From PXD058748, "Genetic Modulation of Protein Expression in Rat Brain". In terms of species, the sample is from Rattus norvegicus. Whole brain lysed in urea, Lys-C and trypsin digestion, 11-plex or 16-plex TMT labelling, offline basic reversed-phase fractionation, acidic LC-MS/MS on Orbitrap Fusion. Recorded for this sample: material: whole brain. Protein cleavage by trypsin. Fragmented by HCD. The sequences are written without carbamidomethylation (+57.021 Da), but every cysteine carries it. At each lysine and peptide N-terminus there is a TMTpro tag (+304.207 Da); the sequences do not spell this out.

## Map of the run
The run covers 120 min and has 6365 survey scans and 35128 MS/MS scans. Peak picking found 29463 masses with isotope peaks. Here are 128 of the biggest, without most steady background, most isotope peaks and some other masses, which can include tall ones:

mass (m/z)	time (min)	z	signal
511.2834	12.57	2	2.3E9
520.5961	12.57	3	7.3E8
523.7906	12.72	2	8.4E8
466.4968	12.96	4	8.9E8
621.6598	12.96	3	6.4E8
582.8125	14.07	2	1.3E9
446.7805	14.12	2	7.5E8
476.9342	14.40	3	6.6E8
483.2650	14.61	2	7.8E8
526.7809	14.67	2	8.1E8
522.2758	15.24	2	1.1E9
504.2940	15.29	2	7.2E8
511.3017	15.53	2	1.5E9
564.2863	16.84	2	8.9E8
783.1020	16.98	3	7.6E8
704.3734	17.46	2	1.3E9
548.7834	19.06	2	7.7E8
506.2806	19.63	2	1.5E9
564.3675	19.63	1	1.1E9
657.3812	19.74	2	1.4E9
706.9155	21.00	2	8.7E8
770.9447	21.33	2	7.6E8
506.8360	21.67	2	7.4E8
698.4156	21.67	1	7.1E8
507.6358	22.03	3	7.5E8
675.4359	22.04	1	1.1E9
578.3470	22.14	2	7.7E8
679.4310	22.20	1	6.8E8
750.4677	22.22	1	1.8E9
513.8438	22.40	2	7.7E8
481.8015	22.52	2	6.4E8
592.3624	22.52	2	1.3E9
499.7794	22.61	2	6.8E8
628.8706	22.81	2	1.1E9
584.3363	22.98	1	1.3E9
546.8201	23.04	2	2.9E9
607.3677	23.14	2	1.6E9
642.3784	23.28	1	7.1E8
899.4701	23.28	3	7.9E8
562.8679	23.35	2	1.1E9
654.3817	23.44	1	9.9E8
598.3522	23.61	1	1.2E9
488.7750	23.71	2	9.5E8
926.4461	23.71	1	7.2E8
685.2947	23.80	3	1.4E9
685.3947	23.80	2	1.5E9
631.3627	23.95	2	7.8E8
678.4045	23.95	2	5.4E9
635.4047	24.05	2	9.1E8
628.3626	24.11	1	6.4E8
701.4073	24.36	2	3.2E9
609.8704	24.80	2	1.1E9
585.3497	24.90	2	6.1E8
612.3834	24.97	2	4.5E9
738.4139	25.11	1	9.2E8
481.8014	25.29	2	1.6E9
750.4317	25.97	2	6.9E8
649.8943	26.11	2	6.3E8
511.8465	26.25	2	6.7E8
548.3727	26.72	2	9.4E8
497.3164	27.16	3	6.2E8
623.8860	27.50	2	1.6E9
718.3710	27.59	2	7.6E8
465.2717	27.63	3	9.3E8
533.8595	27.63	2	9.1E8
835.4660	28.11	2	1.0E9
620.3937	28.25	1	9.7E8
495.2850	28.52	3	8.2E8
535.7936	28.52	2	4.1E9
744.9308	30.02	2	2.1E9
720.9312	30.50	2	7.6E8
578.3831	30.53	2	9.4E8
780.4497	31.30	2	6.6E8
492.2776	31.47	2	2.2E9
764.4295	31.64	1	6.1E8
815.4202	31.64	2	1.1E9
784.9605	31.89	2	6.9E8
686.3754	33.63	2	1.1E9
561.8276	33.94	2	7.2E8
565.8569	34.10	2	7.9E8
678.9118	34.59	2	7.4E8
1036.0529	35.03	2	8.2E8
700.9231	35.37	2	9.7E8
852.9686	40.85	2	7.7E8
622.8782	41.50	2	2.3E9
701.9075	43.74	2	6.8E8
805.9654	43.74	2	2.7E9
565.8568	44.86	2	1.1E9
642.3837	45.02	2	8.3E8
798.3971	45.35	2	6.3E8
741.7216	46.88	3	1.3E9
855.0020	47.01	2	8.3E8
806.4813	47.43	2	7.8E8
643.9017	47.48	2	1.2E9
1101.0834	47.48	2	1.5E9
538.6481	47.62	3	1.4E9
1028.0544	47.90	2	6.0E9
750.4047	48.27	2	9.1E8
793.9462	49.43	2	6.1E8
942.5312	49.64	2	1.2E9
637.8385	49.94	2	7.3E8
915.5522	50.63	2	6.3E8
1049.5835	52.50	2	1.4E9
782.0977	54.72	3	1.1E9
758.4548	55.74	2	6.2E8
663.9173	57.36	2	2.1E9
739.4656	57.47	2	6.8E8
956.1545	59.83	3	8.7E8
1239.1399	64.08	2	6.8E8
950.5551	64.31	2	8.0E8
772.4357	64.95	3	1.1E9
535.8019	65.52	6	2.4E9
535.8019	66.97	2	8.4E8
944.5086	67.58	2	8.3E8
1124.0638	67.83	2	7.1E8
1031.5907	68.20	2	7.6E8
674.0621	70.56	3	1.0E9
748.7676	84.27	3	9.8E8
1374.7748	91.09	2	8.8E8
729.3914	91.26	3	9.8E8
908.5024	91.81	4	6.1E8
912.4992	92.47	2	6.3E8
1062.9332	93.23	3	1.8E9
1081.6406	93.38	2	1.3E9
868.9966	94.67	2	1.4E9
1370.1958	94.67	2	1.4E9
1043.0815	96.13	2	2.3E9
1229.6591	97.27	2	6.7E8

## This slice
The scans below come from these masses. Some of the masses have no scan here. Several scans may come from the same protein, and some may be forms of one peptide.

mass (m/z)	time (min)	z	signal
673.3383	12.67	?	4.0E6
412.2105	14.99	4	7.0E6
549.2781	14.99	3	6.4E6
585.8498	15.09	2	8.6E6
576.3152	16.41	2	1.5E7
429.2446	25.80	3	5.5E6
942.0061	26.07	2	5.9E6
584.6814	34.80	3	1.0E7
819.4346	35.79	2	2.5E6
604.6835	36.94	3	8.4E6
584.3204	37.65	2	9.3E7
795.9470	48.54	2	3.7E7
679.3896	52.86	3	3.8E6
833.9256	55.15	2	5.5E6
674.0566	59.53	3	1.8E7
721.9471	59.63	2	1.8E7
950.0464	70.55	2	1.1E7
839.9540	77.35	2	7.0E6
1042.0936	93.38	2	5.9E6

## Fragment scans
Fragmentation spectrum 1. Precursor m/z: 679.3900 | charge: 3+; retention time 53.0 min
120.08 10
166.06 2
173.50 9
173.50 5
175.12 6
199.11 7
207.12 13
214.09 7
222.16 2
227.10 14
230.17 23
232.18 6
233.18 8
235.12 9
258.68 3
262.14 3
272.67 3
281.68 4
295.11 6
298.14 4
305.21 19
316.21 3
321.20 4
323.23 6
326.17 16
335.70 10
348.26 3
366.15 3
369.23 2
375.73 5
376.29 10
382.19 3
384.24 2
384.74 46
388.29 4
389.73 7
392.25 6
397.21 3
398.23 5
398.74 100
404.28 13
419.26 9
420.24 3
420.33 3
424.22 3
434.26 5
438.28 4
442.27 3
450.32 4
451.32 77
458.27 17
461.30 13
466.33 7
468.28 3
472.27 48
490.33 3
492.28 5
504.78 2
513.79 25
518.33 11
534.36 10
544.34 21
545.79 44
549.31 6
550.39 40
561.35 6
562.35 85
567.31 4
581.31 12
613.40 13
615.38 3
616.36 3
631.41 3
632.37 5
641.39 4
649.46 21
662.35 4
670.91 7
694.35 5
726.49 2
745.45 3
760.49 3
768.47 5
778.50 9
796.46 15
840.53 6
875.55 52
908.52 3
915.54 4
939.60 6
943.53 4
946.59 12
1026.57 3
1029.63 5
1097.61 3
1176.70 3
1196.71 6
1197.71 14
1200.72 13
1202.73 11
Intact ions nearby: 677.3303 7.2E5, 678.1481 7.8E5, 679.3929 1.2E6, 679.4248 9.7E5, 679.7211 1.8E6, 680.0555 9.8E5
Assignment: VGTPHFM[+15.9949]APEVVK
Conf.: high, 99%
From: Peripheral plasma membrane protein CASK (Cask, Q62915)
Fragment annotation:
m/z 120.08: immonium F
m/z 199.11: int. TP
m/z 207.12: int. PH-CO
m/z 227.10: int. PE
m/z 235.12: int. PH
m/z 295.11: int. FM[+15.9949]
m/z 298.14: int. APE
m/z 305.21: whole tag
m/z 326.17: int. PEV
m/z 366.15: int. FM[+15.9949]A
m/z 376.29: a1
m/z 382.19: int. PHF
m/z 389.73: b5-H2O^2+
m/z 397.21: int. APEV
m/z 398.74: b5^2+
m/z 404.28: b1
m/z 438.28: y5^2+
m/z 451.32: y1
m/z 461.30: b2
m/z 472.27: b6^2+
m/z 534.36: a3
m/z 544.34: b3-H2O
m/z 545.79: b7^2+
m/z 550.39: y2
m/z 562.35: b3
m/z 581.31: b8^2+
m/z 641.39: b4-H2O
m/z 649.46: y3
m/z 694.35: b10^2+
m/z 760.49: y4-H2O
m/z 768.47: a5
m/z 778.50: y4
m/z 796.46: b5
m/z 875.55: y5
m/z 915.54: a6
m/z 943.53: b6
m/z 946.59: y6
m/z 1026.57: b7-CH4SO
m/z 1029.63: y7-CH4SO
m/z 1097.61: b8-CH4SO
m/z 1176.70: y8-CH4SO

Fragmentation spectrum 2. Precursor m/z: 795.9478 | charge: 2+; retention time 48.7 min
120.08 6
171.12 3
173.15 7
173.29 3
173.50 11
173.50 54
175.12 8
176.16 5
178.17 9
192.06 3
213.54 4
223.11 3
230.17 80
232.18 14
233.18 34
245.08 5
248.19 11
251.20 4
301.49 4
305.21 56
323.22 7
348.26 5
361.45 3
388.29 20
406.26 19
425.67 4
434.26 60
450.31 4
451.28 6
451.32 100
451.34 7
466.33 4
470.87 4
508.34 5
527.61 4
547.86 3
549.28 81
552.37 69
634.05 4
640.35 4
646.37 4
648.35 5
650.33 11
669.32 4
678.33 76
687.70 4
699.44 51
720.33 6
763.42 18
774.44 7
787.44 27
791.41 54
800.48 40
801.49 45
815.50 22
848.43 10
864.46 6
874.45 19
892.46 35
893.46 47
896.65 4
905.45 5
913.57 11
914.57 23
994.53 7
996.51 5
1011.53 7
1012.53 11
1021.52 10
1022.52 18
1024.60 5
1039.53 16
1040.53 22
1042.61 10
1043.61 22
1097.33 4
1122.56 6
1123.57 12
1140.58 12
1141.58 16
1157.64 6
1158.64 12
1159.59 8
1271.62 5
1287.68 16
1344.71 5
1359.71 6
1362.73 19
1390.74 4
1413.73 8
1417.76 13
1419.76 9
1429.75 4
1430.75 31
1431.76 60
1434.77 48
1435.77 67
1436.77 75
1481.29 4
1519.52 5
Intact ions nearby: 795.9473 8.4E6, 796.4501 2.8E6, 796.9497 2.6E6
Assignment: EDELTFTK
Conf.: high, 99%
From: 1-phosphatidylinositol 4,5-bisphosphate phosphodiesterase gamma (Plcg1, A0A8I6ACY2)
Fragment annotation:
m/z 120.08: immonium F
m/z 305.21: whole tag
m/z 406.26: a1
m/z 434.26: b1
m/z 451.32: y1
m/z 549.28: b2
m/z 552.37: y2
m/z 650.33: a3
m/z 678.33: b3
m/z 699.44: y3
m/z 763.42: a4
m/z 791.41: b4
m/z 800.48: y4
m/z 864.46: a5
m/z 874.45: b5-H2O
m/z 892.46: b5
m/z 913.57: y5
m/z 1011.53: a6
m/z 1021.52: b6-H2O
m/z 1024.60: y6-H2O
m/z 1039.53: b6
m/z 1042.61: y6
m/z 1122.56: b7-H2O
m/z 1140.58: b7
m/z 1141.58: b7 isotope
m/z 1157.64: y7

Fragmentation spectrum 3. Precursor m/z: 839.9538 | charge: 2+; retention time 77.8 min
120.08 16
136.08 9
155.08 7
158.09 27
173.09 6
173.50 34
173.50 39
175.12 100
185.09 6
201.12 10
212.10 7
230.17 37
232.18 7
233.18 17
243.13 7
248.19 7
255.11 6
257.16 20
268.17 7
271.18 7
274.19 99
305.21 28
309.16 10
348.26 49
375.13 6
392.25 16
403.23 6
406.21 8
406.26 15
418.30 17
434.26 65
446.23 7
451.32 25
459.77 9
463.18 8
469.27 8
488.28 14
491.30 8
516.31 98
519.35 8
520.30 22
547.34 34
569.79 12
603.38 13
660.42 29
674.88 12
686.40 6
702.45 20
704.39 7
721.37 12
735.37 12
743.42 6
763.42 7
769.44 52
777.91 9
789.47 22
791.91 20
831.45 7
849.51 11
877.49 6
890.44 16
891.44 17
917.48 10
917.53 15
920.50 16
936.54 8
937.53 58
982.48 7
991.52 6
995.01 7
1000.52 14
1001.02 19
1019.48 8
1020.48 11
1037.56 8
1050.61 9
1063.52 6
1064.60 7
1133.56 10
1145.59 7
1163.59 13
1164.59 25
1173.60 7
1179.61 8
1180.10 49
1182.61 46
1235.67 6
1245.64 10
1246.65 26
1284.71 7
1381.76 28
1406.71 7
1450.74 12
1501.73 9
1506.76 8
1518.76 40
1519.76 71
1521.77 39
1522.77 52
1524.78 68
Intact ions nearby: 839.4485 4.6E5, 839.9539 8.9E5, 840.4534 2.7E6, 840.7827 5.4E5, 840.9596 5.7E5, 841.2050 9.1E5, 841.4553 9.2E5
Assignment: ELLEQMDLEVR
Conf.: high, 99%
From: Vesicle transport through interaction with t-SNAREs homolog 1A (Vti1a, Q9JI51)
Fragment annotation:
m/z 158.09: y1-NH3
m/z 175.12: y1
m/z 257.16: y2-NH3
m/z 274.19: y2
m/z 305.21: whole tag
m/z 375.13: int. QMD
m/z 403.23: y3
m/z 406.26: a1
m/z 434.26: b1
m/z 516.31: y4
m/z 519.35: a2
m/z 547.34: b2
m/z 660.42: b3
m/z 789.47: b4
m/z 831.45: parent-NH3^2+
m/z 890.44: y7
m/z 891.44: y7 isotope
m/z 917.53: b5
m/z 1019.48: y8
m/z 1145.59: b7-H2O
m/z 1163.59: b7
m/z 1245.64: y10

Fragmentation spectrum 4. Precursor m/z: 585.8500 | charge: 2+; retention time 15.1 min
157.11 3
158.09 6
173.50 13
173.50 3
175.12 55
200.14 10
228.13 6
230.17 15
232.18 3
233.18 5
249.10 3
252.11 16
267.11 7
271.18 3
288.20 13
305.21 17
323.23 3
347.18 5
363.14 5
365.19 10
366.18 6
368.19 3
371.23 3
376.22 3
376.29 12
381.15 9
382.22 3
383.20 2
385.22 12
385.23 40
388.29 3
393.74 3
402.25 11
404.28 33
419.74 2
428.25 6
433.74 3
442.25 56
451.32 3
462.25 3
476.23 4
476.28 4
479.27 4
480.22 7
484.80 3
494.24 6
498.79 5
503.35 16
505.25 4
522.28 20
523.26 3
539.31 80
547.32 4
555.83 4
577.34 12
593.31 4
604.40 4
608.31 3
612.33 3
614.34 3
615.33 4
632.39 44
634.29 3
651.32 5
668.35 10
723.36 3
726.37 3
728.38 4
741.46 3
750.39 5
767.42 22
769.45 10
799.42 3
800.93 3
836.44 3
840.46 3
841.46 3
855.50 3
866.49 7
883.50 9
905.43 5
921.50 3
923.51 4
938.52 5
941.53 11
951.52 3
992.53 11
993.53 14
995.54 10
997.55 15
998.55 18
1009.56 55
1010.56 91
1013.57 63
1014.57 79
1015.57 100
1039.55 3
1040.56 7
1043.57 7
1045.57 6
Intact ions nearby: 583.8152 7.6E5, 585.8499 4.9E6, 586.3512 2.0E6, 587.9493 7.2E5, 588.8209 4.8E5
Assignment: VVEHNIR
Conf.: high, 99%
From: 26S proteasome non-ATPase regulatory subunit 12 (Psmd12, Q5XIC6)
Fragment annotation:
m/z 157.11: y1-H2O
m/z 158.09: y1-NH3
m/z 175.12: y1
m/z 271.18: y2-NH3
m/z 288.20: y2
m/z 305.21: whole tag
m/z 363.14: int. EHN-H2O
m/z 365.19: int. HNI
m/z 366.18: int. VEH
m/z 376.22: b4-H2O^2+
m/z 376.29: a1
m/z 381.15: int. EHN
m/z 385.22: y3-NH3
m/z 385.23: b4^2+
m/z 402.25: y3
m/z 404.28: b1
m/z 433.74: b5-NH3^2+
m/z 442.25: b5^2+
m/z 480.22: int. VEHN
m/z 494.24: int. EHNI
m/z 498.79: b6^2+
m/z 503.35: b2
m/z 522.28: y4-NH3
m/z 539.31: y4
m/z 577.34: parent-NH3^2+
m/z 604.40: a3
m/z 632.39: b3
m/z 651.32: y5-NH3
m/z 668.35: y5
m/z 741.46: a4
m/z 750.39: y6-NH3
m/z 767.42: y6
m/z 769.45: b4
m/z 855.50: a5
m/z 883.50: b5

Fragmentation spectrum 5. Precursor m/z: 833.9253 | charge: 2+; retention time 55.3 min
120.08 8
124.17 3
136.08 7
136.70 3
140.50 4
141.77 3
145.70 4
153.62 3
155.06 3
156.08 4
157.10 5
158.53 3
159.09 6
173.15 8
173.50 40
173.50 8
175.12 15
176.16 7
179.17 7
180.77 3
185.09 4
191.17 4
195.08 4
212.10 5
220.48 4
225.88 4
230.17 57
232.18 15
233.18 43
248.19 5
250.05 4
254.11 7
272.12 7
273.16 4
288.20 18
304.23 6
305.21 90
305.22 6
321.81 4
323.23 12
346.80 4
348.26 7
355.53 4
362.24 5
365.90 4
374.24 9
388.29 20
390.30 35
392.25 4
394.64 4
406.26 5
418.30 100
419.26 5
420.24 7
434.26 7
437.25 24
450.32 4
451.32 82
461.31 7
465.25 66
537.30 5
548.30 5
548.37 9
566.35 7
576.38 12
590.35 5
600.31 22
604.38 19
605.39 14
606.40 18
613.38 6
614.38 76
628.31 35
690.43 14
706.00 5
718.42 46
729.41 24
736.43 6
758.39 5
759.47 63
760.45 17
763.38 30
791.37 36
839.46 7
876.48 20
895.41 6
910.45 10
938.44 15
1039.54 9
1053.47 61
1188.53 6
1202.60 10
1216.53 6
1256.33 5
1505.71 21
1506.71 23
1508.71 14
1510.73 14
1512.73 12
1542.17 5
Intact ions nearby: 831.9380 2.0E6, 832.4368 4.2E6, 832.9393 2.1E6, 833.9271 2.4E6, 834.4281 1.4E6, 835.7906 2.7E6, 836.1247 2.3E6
Assignment: CYYFDYK
Conf.: high, 99%
From: 26S proteasome non-ATPase regulatory subunit 8 (Psmd8, F1LMQ3)
Fragment annotation:
m/z 120.08: immonium F
m/z 136.08: immonium Y
m/z 305.21: whole tag
m/z 437.25: a1
m/z 451.32: y1
m/z 465.25: b1
m/z 600.31: a2
m/z 614.38: y2
m/z 628.31: b2
m/z 729.41: y3
m/z 763.38: a3
m/z 791.37: b3
m/z 876.48: y4
m/z 910.45: a4
m/z 938.44: b4
m/z 1039.54: y5
m/z 1053.47: b5
m/z 1188.53: a6
m/z 1202.60: y6
m/z 1216.53: b6

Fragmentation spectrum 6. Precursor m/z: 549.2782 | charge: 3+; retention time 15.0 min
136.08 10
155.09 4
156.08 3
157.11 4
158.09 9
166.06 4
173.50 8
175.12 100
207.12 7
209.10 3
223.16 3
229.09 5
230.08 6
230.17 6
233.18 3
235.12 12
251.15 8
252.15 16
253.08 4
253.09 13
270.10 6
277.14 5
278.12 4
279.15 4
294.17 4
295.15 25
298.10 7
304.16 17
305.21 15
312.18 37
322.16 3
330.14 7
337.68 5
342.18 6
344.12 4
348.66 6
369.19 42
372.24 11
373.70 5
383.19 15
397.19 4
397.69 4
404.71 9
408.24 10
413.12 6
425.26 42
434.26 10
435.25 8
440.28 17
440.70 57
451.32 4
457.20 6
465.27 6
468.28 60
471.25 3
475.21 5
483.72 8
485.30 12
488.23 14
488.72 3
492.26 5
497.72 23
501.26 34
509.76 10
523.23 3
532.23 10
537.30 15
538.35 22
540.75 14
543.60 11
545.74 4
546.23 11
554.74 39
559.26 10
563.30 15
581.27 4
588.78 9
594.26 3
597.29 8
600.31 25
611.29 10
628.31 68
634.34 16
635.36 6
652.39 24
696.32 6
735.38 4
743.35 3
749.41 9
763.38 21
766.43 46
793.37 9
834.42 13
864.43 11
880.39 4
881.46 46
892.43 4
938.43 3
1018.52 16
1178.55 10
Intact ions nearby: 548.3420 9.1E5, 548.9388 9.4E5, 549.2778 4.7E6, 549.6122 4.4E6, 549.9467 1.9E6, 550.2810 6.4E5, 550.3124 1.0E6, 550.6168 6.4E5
Assignment: YCHDNNIIHR
Conf.: high, 99%
From: Peripheral plasma membrane protein CASK (Cask, Q62915)
Fragment annotation:
m/z 136.08: immonium Y
m/z 157.11: y1-H2O
m/z 158.09: y1-NH3
m/z 175.12: y1
m/z 223.16: int. IH-CO
m/z 229.09: int. NN
m/z 230.08: int. DN
m/z 251.15: int. IH
m/z 253.09: int. HD
m/z 270.10: int. CH-CO
m/z 294.17: y2-H2O
m/z 295.15: y2-NH3
m/z 298.10: int. CH
m/z 305.21: whole tag
m/z 312.18: y2
m/z 342.18: int. NNI
m/z 344.12: int. DNN
m/z 383.19: b3^2+
m/z 408.24: y3-NH3
m/z 413.12: int. CHD
m/z 425.26: y3
m/z 440.28: a1
m/z 440.70: b4^2+
m/z 457.20: int. DNNI
m/z 468.28: b1
m/z 488.72: b5-H2O^2+
m/z 497.72: b5^2+
m/z 509.76: y8^2+
m/z 538.35: y4
m/z 543.60: parent-NH3^3+
m/z 545.74: b6-H2O^2+
m/z 546.23: b6-NH3^2+
m/z 554.74: b6^2+
m/z 581.27: y9-NH3^2+
m/z 600.31: a2
m/z 611.29: b7^2+
m/z 628.31: b2
m/z 635.36: y5-NH3
m/z 652.39: y5
m/z 749.41: y6-NH3
m/z 766.43: y6
m/z 864.43: y7-NH3
m/z 880.39: b4
m/z 881.46: y7
m/z 1018.52: y8
m/z 1178.55: y9

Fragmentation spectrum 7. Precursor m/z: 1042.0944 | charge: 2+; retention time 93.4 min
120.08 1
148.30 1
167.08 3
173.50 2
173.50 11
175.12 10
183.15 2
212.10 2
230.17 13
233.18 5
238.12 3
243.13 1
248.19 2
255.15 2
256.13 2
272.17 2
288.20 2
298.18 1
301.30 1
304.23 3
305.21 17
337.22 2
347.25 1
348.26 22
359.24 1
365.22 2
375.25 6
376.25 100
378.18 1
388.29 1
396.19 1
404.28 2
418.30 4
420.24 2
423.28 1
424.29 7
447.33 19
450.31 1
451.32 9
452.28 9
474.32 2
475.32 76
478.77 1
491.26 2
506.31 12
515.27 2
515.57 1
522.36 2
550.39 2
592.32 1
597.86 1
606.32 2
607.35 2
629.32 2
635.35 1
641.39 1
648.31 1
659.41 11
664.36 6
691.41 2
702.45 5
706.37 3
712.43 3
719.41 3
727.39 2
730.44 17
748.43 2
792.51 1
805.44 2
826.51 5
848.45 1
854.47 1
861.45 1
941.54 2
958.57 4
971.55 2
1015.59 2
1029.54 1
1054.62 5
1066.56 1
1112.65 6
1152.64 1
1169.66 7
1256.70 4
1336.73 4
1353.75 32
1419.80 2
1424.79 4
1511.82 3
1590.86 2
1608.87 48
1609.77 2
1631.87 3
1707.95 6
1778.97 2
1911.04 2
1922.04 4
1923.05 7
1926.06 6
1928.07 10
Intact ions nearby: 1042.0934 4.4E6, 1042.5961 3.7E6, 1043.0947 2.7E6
Assignment: AVPSAPSGPGPLLEFALR
Conf.: high, 99%
From: FHF complex subunit HOOK-interacting protein 1B (Fhip1b, Q66H54)
Fragment annotation:
m/z 120.08: immonium F
m/z 175.12: y1
m/z 212.10: int. GPG
m/z 238.12: int. PSA-H2O
m/z 243.13: int. LE
m/z 256.13: int. PSA
m/z 288.20: y2
m/z 305.21: whole tag
m/z 348.26: a1
m/z 359.24: y3
m/z 365.22: int. PGPL
m/z 376.25: b1
m/z 396.19: int. PSGPG
m/z 447.33: a2
m/z 475.32: b2
m/z 506.31: y4
m/z 607.35: int. PGPLLE
m/z 635.35: y5
m/z 641.39: b4-H2O
m/z 659.41: b4
m/z 702.45: a5
m/z 712.43: b5-H2O
m/z 730.44: b5
m/z 748.43: y6
m/z 854.47: y17^2+
m/z 941.54: y8-NH3
m/z 958.57: y8
m/z 971.55: b8
m/z 1015.59: y9
m/z 1112.65: y10
m/z 1152.64: y11-NH3
m/z 1169.66: y11
m/z 1256.70: y12
m/z 1336.73: y13-NH3
m/z 1353.75: y13
m/z 1424.79: y14
m/z 1511.82: y15
m/z 1590.86: y16-H2O
m/z 1608.87: y16
m/z 1707.95: y17
Probably mixed in: FPDIHDLDLTLLNPR, charge 2, m/z 1042.08; its peaks: y2 272.17, b3 664.36, y7 826.51, b6 1029.54, y9 1054.62, y12 1419.80, y14 1631.87

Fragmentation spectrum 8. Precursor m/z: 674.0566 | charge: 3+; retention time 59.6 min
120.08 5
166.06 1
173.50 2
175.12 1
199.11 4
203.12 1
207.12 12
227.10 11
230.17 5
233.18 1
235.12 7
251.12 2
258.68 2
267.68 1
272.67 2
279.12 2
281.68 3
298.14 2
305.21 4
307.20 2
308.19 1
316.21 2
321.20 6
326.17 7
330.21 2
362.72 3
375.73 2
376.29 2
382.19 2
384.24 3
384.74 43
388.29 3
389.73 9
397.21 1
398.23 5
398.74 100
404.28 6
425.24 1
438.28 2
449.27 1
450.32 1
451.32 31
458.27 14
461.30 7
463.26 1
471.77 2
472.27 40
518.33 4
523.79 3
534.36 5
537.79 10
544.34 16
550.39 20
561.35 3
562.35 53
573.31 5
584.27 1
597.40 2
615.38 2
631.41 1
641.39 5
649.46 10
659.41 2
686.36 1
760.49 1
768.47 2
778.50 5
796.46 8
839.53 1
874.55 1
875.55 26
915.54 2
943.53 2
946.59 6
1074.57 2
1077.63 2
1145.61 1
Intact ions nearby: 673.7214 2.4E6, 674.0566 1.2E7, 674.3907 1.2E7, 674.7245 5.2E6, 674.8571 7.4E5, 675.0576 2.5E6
Against scan 1, this peptide measures about 16.00 Da lighter. Shared peaks include that scan's b6^2+, y1, y2, y3, y4, y5, y5^2+ and y6. Moved by the same mass, divided by the ion's charge: scan 1's b7^2+ to 537.79, b8^2+ to 573.31, b10^2+ to 686.36.
Assignment: VGTPHFMAPEVVK
Conf.: high, 99%
From: Peripheral plasma membrane protein CASK (Cask, Q62915)
Fragment annotation:
m/z 120.08: immonium F
m/z 199.11: int. TP
m/z 207.12: int. PH-CO
m/z 227.10: int. PE
m/z 235.12: int. PH
m/z 251.12: int. FM-CO
m/z 279.12: int. FM
m/z 298.14: int. APE
m/z 305.21: whole tag
m/z 326.17: int. PEV
m/z 376.29: a1
m/z 382.19: int. PHF
m/z 389.73: b5-H2O^2+
m/z 397.21: int. APEV
m/z 398.74: b5^2+
m/z 404.28: b1
m/z 425.24: int. PEVV
m/z 438.28: y5^2+
m/z 451.32: y1
m/z 461.30: b2
m/z 463.26: b6-H2O^2+
m/z 472.27: b6^2+
m/z 534.36: a3
m/z 537.79: b7^2+
m/z 544.34: b3-H2O
m/z 550.39: y2
m/z 562.35: b3
m/z 573.31: b8^2+
m/z 584.27: int. PHFMA
m/z 631.41: a4
m/z 641.39: b4-H2O
m/z 649.46: y3
m/z 659.41: b4
m/z 686.36: b10^2+
m/z 760.49: y4-H2O
m/z 768.47: a5
m/z 778.50: y4
m/z 796.46: b5
m/z 875.55: y5
m/z 915.54: a6
m/z 943.53: b6
m/z 946.59: y6
m/z 1074.57: b7
m/z 1077.63: y7
m/z 1145.61: b8

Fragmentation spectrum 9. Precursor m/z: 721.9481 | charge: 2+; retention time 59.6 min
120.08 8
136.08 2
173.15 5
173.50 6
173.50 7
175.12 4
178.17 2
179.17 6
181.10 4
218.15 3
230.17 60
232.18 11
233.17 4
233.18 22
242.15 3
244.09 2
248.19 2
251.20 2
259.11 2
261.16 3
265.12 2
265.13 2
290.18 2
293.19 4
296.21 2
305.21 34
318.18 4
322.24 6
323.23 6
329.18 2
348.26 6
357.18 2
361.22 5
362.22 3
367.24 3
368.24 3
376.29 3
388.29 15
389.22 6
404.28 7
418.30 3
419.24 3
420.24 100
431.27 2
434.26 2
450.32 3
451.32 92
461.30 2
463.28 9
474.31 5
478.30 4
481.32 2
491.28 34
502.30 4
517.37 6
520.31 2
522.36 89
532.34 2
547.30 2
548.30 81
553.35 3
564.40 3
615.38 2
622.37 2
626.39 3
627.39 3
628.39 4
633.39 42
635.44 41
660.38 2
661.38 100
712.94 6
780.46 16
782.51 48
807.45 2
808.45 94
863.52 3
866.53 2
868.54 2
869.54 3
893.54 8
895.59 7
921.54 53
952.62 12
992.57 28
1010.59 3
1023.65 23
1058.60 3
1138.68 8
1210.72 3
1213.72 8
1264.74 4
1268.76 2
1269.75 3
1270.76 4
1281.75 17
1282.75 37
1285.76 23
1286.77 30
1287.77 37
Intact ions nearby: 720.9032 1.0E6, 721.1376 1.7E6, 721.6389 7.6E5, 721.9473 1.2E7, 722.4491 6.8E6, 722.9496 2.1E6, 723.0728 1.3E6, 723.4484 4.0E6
Assignment: DQLFIAK
Conf.: high, 98%
From: Inositol polyphosphate 5-phosphatase K (Inpp5k, Q5XIU8)
Fragment annotation:
m/z 120.08: immonium F
m/z 233.17: int. LF-CO
m/z 242.15: int. QL
m/z 261.16: int. LF
m/z 305.21: whole tag
m/z 389.22: int. QLF
m/z 420.24: b1
m/z 451.32: y1
m/z 502.30: int. QLFI
m/z 520.31: a2
m/z 522.36: y2
m/z 548.30: b2
m/z 633.39: a3
m/z 635.44: y3
m/z 661.38: b3
m/z 712.94: parent-H2O^2+
m/z 780.46: a4
m/z 782.51: y4
m/z 808.45: b4
m/z 893.54: a5
m/z 895.59: y5
m/z 921.54: b5
m/z 992.57: b6
m/z 1023.65: y6

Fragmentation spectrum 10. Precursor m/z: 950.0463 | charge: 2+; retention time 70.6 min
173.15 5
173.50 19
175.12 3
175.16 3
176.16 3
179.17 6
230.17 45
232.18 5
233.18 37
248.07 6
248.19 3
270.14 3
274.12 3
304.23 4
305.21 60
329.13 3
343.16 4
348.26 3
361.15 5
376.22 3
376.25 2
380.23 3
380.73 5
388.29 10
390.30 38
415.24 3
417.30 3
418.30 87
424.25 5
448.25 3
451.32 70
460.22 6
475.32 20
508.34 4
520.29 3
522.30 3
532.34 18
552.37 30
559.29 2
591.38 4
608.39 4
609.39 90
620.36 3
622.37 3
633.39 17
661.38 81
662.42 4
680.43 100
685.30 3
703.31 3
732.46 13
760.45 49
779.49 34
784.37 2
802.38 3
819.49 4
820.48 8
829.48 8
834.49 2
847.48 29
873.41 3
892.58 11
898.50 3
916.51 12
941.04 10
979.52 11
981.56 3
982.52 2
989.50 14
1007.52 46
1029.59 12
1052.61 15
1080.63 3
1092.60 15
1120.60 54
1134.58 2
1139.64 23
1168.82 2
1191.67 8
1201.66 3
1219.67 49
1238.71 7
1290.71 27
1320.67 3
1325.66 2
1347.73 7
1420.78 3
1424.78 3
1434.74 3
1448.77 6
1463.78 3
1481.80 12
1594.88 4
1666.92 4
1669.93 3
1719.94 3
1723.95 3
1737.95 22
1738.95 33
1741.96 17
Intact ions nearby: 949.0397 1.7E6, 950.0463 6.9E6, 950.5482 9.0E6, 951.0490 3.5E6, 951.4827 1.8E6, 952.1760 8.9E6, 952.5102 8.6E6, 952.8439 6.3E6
Assignment: LGGEVSCLVAGTK
Conf.: high, 99%
From: Electron transfer flavoprotein subunit alpha, mitochondrial (Etfa, P13803)
Fragment annotation:
m/z 248.07: int. SC
m/z 274.12: int. CL
m/z 305.21: whole tag
m/z 343.16: int. GGEV
m/z 361.15: int. SCL
m/z 390.30: a1
m/z 418.30: b1
m/z 451.32: y1
m/z 460.22: int. VSCL
m/z 475.32: b2
m/z 532.34: b3
m/z 552.37: y2
m/z 591.38: y3-H2O
m/z 609.39: y3
m/z 633.39: a4
m/z 661.38: b4
m/z 662.42: y4-H2O
m/z 680.43: y4
m/z 732.46: a5
m/z 760.45: b5
m/z 779.49: y5
m/z 819.49: a6
m/z 829.48: b6-H2O
m/z 847.48: b6
m/z 892.58: y6
m/z 941.04: parent-H2O^2+
m/z 979.52: a7
m/z 989.50: b7-H2O
m/z 1007.52: b7
m/z 1052.61: y7
m/z 1092.60: a8
m/z 1120.60: b8
m/z 1139.64: y8
m/z 1191.67: a9
m/z 1201.66: b9-H2O
m/z 1219.67: b9
m/z 1238.71: y9
m/z 1290.71: b10
m/z 1347.73: b11
m/z 1420.78: a12
m/z 1424.78: y11
m/z 1448.77: b12
m/z 1463.78: y12-H2O
m/z 1481.80: y12

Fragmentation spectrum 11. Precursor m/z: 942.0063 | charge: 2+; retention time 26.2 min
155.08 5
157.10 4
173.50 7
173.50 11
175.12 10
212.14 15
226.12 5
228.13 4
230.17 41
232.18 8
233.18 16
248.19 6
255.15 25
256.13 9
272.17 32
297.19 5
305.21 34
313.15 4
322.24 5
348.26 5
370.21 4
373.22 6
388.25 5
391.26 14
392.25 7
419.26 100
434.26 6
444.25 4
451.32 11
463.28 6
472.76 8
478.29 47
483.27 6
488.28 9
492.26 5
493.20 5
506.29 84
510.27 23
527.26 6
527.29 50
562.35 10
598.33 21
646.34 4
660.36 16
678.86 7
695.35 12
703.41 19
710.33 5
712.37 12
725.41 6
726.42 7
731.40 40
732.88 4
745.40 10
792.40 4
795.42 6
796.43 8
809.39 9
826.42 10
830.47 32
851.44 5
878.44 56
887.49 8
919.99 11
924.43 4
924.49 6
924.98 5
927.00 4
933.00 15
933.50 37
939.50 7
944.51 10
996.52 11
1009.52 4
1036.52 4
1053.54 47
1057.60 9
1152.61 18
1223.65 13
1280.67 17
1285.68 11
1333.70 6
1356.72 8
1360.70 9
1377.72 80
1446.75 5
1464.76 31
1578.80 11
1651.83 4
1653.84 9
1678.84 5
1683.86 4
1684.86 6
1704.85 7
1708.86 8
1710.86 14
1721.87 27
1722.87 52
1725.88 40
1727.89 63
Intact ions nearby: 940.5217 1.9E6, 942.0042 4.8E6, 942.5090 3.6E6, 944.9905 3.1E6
Assignment: NSPGAVGGLNNAPGTPR
Conf.: high, 99%
From: Single stranded DNA binding protein 4 (Ssbp4, G3V8L4)
Fragment annotation:
m/z 155.08: int. PG
m/z 157.10: int. VG
m/z 175.12: y1
m/z 226.12: int. PGA
m/z 228.13: int. LN
m/z 255.15: y2-NH3
m/z 256.13: int. PGT
m/z 272.17: y2
m/z 305.21: whole tag
m/z 313.15: int. SPGA
m/z 373.22: y3
m/z 391.26: a1
m/z 419.26: b1
m/z 478.29: a2
m/z 488.28: b2-H2O
m/z 506.29: b2
m/z 510.27: y5-NH3
m/z 527.29: y5
m/z 598.33: y6
m/z 660.36: b4
m/z 695.35: y7-NH3
m/z 703.41: a5
m/z 712.37: y7
m/z 731.40: b5
m/z 732.88: y16^2+
m/z 809.39: y8-NH3
m/z 826.42: y8
m/z 830.47: b6
m/z 887.49: b7
m/z 933.00: parent-H2O^2+
m/z 933.50: parent-NH3^2+
m/z 939.50: y9
m/z 944.51: b8
m/z 996.52: y10
m/z 1036.52: y11-NH3
m/z 1053.54: y11
m/z 1057.60: b9
m/z 1152.61: y12
m/z 1223.65: y13
m/z 1280.67: y14
m/z 1285.68: b11
m/z 1356.72: b12
m/z 1360.70: y15-NH3
m/z 1377.72: y15
m/z 1446.75: y16-H2O
m/z 1464.76: y16

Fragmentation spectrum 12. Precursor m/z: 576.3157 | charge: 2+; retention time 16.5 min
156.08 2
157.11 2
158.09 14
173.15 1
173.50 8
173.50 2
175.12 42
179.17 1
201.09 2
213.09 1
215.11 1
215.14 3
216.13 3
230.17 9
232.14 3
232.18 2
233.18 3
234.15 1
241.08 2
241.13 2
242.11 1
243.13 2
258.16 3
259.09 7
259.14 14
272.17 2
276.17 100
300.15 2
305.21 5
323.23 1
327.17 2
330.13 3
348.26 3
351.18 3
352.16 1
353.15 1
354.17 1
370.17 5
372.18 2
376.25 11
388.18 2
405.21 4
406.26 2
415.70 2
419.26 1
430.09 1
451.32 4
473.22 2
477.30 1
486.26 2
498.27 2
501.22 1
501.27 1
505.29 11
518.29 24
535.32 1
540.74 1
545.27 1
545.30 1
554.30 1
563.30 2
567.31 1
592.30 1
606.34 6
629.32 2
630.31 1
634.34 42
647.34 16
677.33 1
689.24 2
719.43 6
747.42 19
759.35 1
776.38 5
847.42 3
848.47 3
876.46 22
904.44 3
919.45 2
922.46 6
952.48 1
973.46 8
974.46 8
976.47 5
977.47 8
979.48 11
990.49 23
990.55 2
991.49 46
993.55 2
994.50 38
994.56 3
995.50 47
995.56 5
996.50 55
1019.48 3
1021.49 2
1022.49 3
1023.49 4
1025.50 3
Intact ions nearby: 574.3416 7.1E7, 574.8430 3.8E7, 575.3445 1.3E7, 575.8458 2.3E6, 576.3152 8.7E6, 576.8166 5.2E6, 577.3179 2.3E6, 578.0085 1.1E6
Assignment: AEEIETR
Conf.: fairly high, 90%
From: PTPRF interacting protein alpha 4 (Ppfia4, A0A8I5ZQL8)
Fragment annotation:
m/z 157.11: y1-H2O
m/z 158.09: y1-NH3
m/z 175.12: y1
m/z 215.14: int. EI-CO
m/z 241.08: int. EE-H2O
m/z 243.13: int. EI
m/z 258.16: y2-H2O
m/z 259.09: int. EE
m/z 259.14: y2-NH3
m/z 276.17: y2
m/z 305.21: whole tag
m/z 348.26: a1
m/z 354.17: int. EEI-H2O
m/z 372.18: int. EEI
m/z 376.25: b1
m/z 388.18: y3-NH3
m/z 405.21: y3
m/z 473.22: int. EIET
m/z 477.30: a2
m/z 501.22: int. EEIE
m/z 501.27: y4-NH3
m/z 505.29: b2
m/z 518.29: y4
m/z 567.31: parent-H2O^2+
m/z 606.34: a3
m/z 629.32: y5-H2O
m/z 630.31: y5-NH3
m/z 634.34: b3
m/z 647.34: y5
m/z 719.43: a4
m/z 747.42: b4
m/z 759.35: y6-NH3
m/z 776.38: y6
m/z 848.47: a5
m/z 876.46: b5

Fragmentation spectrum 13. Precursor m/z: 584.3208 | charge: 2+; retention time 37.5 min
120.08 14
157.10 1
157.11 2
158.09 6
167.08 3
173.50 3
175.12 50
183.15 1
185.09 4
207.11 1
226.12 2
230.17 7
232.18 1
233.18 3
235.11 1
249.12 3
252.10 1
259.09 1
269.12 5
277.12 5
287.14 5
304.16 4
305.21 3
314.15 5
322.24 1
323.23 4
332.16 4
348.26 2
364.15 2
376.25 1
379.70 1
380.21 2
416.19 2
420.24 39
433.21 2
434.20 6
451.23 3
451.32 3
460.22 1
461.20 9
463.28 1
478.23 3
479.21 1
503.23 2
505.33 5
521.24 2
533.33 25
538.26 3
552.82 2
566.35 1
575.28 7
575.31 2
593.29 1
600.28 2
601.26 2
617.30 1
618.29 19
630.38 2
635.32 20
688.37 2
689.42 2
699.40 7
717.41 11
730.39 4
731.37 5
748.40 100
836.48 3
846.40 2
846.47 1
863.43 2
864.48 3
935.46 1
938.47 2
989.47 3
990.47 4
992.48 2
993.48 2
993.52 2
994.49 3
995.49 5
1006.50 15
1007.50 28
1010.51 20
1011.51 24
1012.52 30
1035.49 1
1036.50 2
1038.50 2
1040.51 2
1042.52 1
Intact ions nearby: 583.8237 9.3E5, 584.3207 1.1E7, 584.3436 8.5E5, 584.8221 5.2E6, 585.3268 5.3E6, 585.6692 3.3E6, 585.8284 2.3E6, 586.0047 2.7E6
Assignment: DIPSFER
Conf.: high, 99%
From: 26S proteasome non-ATPase regulatory subunit 8 (Psmd8, F1LMQ3)
Fragment annotation:
m/z 120.08: immonium F
m/z 157.10: int. PS-CO
m/z 157.11: y1-H2O
m/z 158.09: y1-NH3
m/z 167.08: int. PS-H2O
m/z 175.12: y1
m/z 185.09: int. PS
m/z 207.11: int. SF-CO
m/z 235.11: int. SF
m/z 249.12: int. FE-CO
m/z 277.12: int. FE
m/z 287.14: y2-NH3
m/z 304.16: y2
m/z 305.21: whole tag
m/z 314.15: int. PSF-H2O
m/z 332.16: int. PSF
m/z 364.15: int. SFE
m/z 420.24: b1
m/z 434.20: y3-NH3
m/z 451.23: y3
m/z 461.20: int. PSFE
m/z 505.33: a2
m/z 521.24: y4-NH3
m/z 533.33: b2
m/z 538.26: y4
m/z 575.31: parent-H2O^2+
m/z 617.30: y5-H2O
m/z 618.29: y5-NH3
m/z 630.38: b3
m/z 635.32: y5
m/z 689.42: a4
m/z 699.40: b4-H2O
m/z 717.41: b4
m/z 730.39: y6-H2O
m/z 731.37: y6-NH3
m/z 748.40: y6
m/z 836.48: a5
m/z 846.47: b5-H2O
m/z 864.48: b5
m/z 993.52: b6

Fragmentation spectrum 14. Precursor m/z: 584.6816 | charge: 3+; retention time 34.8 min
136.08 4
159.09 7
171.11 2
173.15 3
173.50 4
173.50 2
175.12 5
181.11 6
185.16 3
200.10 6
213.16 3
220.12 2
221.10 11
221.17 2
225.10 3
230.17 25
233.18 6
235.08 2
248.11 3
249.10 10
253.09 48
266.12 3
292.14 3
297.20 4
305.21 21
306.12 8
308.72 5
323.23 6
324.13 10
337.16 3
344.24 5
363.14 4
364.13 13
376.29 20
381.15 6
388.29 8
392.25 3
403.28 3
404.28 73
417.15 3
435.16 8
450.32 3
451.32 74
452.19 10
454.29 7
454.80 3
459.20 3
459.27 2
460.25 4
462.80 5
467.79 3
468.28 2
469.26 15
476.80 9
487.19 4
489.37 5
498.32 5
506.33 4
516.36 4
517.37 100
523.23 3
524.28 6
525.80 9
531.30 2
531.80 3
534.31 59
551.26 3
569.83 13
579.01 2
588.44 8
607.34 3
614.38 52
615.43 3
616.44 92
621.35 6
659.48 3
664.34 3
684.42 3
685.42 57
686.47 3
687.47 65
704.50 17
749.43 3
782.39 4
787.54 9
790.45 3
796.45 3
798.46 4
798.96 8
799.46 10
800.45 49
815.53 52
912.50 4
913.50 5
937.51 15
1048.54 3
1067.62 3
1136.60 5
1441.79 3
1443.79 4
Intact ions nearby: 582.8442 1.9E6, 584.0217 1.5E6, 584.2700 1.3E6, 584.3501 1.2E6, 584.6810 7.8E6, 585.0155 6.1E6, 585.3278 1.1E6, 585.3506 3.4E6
Assignment: VLVAQHDAYK
Conf.: high, 99%
From: Electron transfer flavoprotein subunit alpha, mitochondrial (Etfa, P13803)
Fragment annotation:
m/z 136.08: immonium Y
m/z 171.11: int. VA
m/z 185.16: int. LV-CO
m/z 200.10: int. AQ
m/z 213.16: int. LV
m/z 225.10: int. HD-CO
m/z 253.09: int. HD
m/z 266.12: int. QH
m/z 305.21: whole tag
m/z 324.13: int. HDA
m/z 337.16: int. AQH
m/z 376.29: a1
m/z 381.15: int. QHD
m/z 404.28: b1
m/z 451.32: y1
m/z 452.19: int. AQHD
m/z 460.25: y5-H2O^2+
m/z 467.79: b6-H2O^2+
m/z 468.28: b6-NH3^2+
m/z 469.26: y5^2+
m/z 476.80: b6^2+
m/z 487.19: int. HDAY
m/z 489.37: a2
m/z 517.37: b2
m/z 524.28: y6-H2O^2+
m/z 525.80: b7-NH3^2+
m/z 534.31: b7^2+
m/z 569.83: b8^2+
m/z 579.01: parent-NH3^3+
m/z 588.44: a3
m/z 614.38: y2
m/z 616.44: b3
m/z 659.48: a4
m/z 685.42: y3
m/z 687.47: b4
m/z 787.54: a5
m/z 800.45: y4
m/z 815.53: b5
m/z 937.51: y5
m/z 1048.54: y6-NH3
m/z 1067.62: b7
m/z 1136.60: y7

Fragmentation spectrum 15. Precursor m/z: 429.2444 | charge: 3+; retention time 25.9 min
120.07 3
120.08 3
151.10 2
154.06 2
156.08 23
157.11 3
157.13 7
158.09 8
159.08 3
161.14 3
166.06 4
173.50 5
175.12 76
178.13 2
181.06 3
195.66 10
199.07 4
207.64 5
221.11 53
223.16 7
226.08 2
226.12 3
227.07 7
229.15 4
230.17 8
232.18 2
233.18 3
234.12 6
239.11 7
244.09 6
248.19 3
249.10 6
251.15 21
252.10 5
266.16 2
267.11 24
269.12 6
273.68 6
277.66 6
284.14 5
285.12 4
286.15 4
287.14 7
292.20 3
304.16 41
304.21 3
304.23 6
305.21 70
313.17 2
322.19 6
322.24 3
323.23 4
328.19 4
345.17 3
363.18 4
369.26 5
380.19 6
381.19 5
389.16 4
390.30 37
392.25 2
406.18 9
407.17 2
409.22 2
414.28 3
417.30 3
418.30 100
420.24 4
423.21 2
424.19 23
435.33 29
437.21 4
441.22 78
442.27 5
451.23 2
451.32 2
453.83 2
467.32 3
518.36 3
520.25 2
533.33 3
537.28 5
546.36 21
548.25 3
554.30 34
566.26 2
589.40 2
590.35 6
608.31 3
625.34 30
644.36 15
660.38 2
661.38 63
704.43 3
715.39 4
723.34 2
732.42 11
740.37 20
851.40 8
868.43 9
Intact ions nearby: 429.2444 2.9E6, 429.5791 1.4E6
Assignment: LQDALHER
Conf.: high, 99%
From: PTPRF interacting protein alpha 4 (Ppfia4, A0A8I5ZQL8)
Fragment annotation:
m/z 157.11: y1-H2O
m/z 158.09: y1-NH3
m/z 175.12: y1
m/z 221.11: y3^2+
m/z 223.16: int. LH-CO
m/z 239.11: int. HE-CO
m/z 244.09: int. QD
m/z 249.10: int. HE-H2O
m/z 251.15: int. LH
m/z 267.11: int. HE
m/z 277.66: y4^2+
m/z 286.15: y2-H2O
m/z 287.14: y2-NH3
m/z 304.16: y2
m/z 305.21: whole tag
m/z 313.17: y5^2+
m/z 322.19: int. ALH
m/z 380.19: int. LHE
m/z 390.30: a1
m/z 418.30: b1
m/z 423.21: y3-H2O
m/z 424.19: y3-NH3
m/z 437.21: int. DALH
m/z 441.22: y3
m/z 451.23: int. ALHE
m/z 518.36: a2
m/z 537.28: y4-NH3
m/z 546.36: b2
m/z 554.30: y4
m/z 608.31: y5-NH3
m/z 625.34: y5
m/z 644.36: b3-NH3
m/z 661.38: b3
m/z 704.43: a4
m/z 715.39: b4-NH3
m/z 723.34: y6-NH3
m/z 732.42: b4
m/z 740.37: y6
m/z 851.40: y7-NH3
m/z 868.43: y7

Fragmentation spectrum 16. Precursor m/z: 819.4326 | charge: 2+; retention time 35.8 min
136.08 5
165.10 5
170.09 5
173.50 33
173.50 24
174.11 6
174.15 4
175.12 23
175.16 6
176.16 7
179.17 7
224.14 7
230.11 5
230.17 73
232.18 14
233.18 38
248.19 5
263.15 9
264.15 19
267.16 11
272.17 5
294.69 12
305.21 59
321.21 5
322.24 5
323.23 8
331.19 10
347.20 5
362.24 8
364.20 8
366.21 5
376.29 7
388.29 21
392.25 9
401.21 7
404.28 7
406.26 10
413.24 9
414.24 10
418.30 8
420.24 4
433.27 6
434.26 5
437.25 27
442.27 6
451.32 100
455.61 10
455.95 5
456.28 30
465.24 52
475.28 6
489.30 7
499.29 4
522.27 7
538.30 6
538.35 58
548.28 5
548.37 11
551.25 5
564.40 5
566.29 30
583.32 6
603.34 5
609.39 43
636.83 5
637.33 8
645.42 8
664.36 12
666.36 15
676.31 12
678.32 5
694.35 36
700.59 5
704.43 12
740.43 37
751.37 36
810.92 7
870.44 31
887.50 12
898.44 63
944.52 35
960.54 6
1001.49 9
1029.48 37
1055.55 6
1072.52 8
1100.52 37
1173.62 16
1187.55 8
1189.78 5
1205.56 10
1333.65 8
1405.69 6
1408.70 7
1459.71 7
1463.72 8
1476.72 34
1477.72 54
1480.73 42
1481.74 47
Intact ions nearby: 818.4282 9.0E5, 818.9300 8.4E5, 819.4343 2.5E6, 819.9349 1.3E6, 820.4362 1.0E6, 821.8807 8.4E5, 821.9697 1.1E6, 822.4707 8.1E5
Assignment: CTQGFMASK
Conf.: high, 99%
From: Aa1018 (Vtn, Q7TQ11)
Fragment annotation:
m/z 230.11: int. TQ
m/z 305.21: whole tag
m/z 437.25: a1
m/z 451.32: y1
m/z 465.24: b1
m/z 538.30: a2
m/z 538.35: y2
m/z 548.28: b2-H2O
m/z 566.29: b2
m/z 609.39: y3
m/z 666.36: a3
m/z 694.35: b3
m/z 740.43: y4
m/z 751.37: b4
m/z 810.92: parent-NH3^2+
m/z 870.44: a5
m/z 887.50: y5
m/z 898.44: b5
m/z 944.52: y6
m/z 1001.49: a6
m/z 1029.48: b6
m/z 1055.55: y7-NH3
m/z 1072.52: a7
m/z 1100.52: b7
m/z 1173.62: y8
m/z 1187.55: b8

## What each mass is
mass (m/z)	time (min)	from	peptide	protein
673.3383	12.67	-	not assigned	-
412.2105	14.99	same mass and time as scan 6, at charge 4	YCHDNNIIHR	Cask
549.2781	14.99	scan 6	YCHDNNIIHR	Cask
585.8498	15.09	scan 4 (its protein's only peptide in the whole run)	VVEHNIR	Psmd12 (rests on one peptide)
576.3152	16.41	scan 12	AEEIETR	Ppfia4
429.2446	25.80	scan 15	LQDALHER	Ppfia4
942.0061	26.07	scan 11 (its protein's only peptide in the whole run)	NSPGAVGGLNNAPGTPR	Ssbp4 (rests on one peptide)
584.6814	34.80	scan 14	VLVAQHDAYK	Etfa
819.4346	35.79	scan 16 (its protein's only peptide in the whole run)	CTQGFMASK	Vtn (rests on one peptide)
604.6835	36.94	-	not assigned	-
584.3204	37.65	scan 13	DIPSFER	Psmd8
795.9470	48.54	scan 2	EDELTFTK	Plcg1
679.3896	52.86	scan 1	VGTPHFM[+15.9949]APEVVK	Cask
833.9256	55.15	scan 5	CYYFDYK	Psmd8
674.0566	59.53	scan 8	VGTPHFMAPEVVK	Cask
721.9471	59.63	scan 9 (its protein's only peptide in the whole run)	DQLFIAK	Inpp5k (rests on one peptide)
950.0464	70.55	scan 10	LGGEVSCLVAGTK	Etfa
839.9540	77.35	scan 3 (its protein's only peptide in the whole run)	ELLEQMDLEVR	Vti1a (rests on one peptide)
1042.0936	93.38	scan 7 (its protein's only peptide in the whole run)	AVPSAPSGPGPLLEFALR	Fhip1b (rests on one peptide)

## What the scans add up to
- Scans 1, 6 and 8: 2 peptides of Peripheral plasma membrane protein CASK (Cask, Q62915). These scans cover residues 131-140 and 180-192 of its 909 residues.
- Scans 5 and 13: 2 peptides of 26S proteasome non-ATPase regulatory subunit 8 (Psmd8, F1LMQ3). These scans cover residues 163-169 and 176-182 of its 353 residues.
- Scans 10 and 14: 2 peptides of Electron transfer flavoprotein subunit alpha, mitochondrial (Etfa, P13803). These scans cover residues 47-59 and 76-85 of its 333 residues.
- Scans 12 and 15: 2 peptides of PTPRF interacting protein alpha 4 (Ppfia4, A0A8I5ZQL8). These scans cover residues 58-65 and 603-609 of its 1188 residues.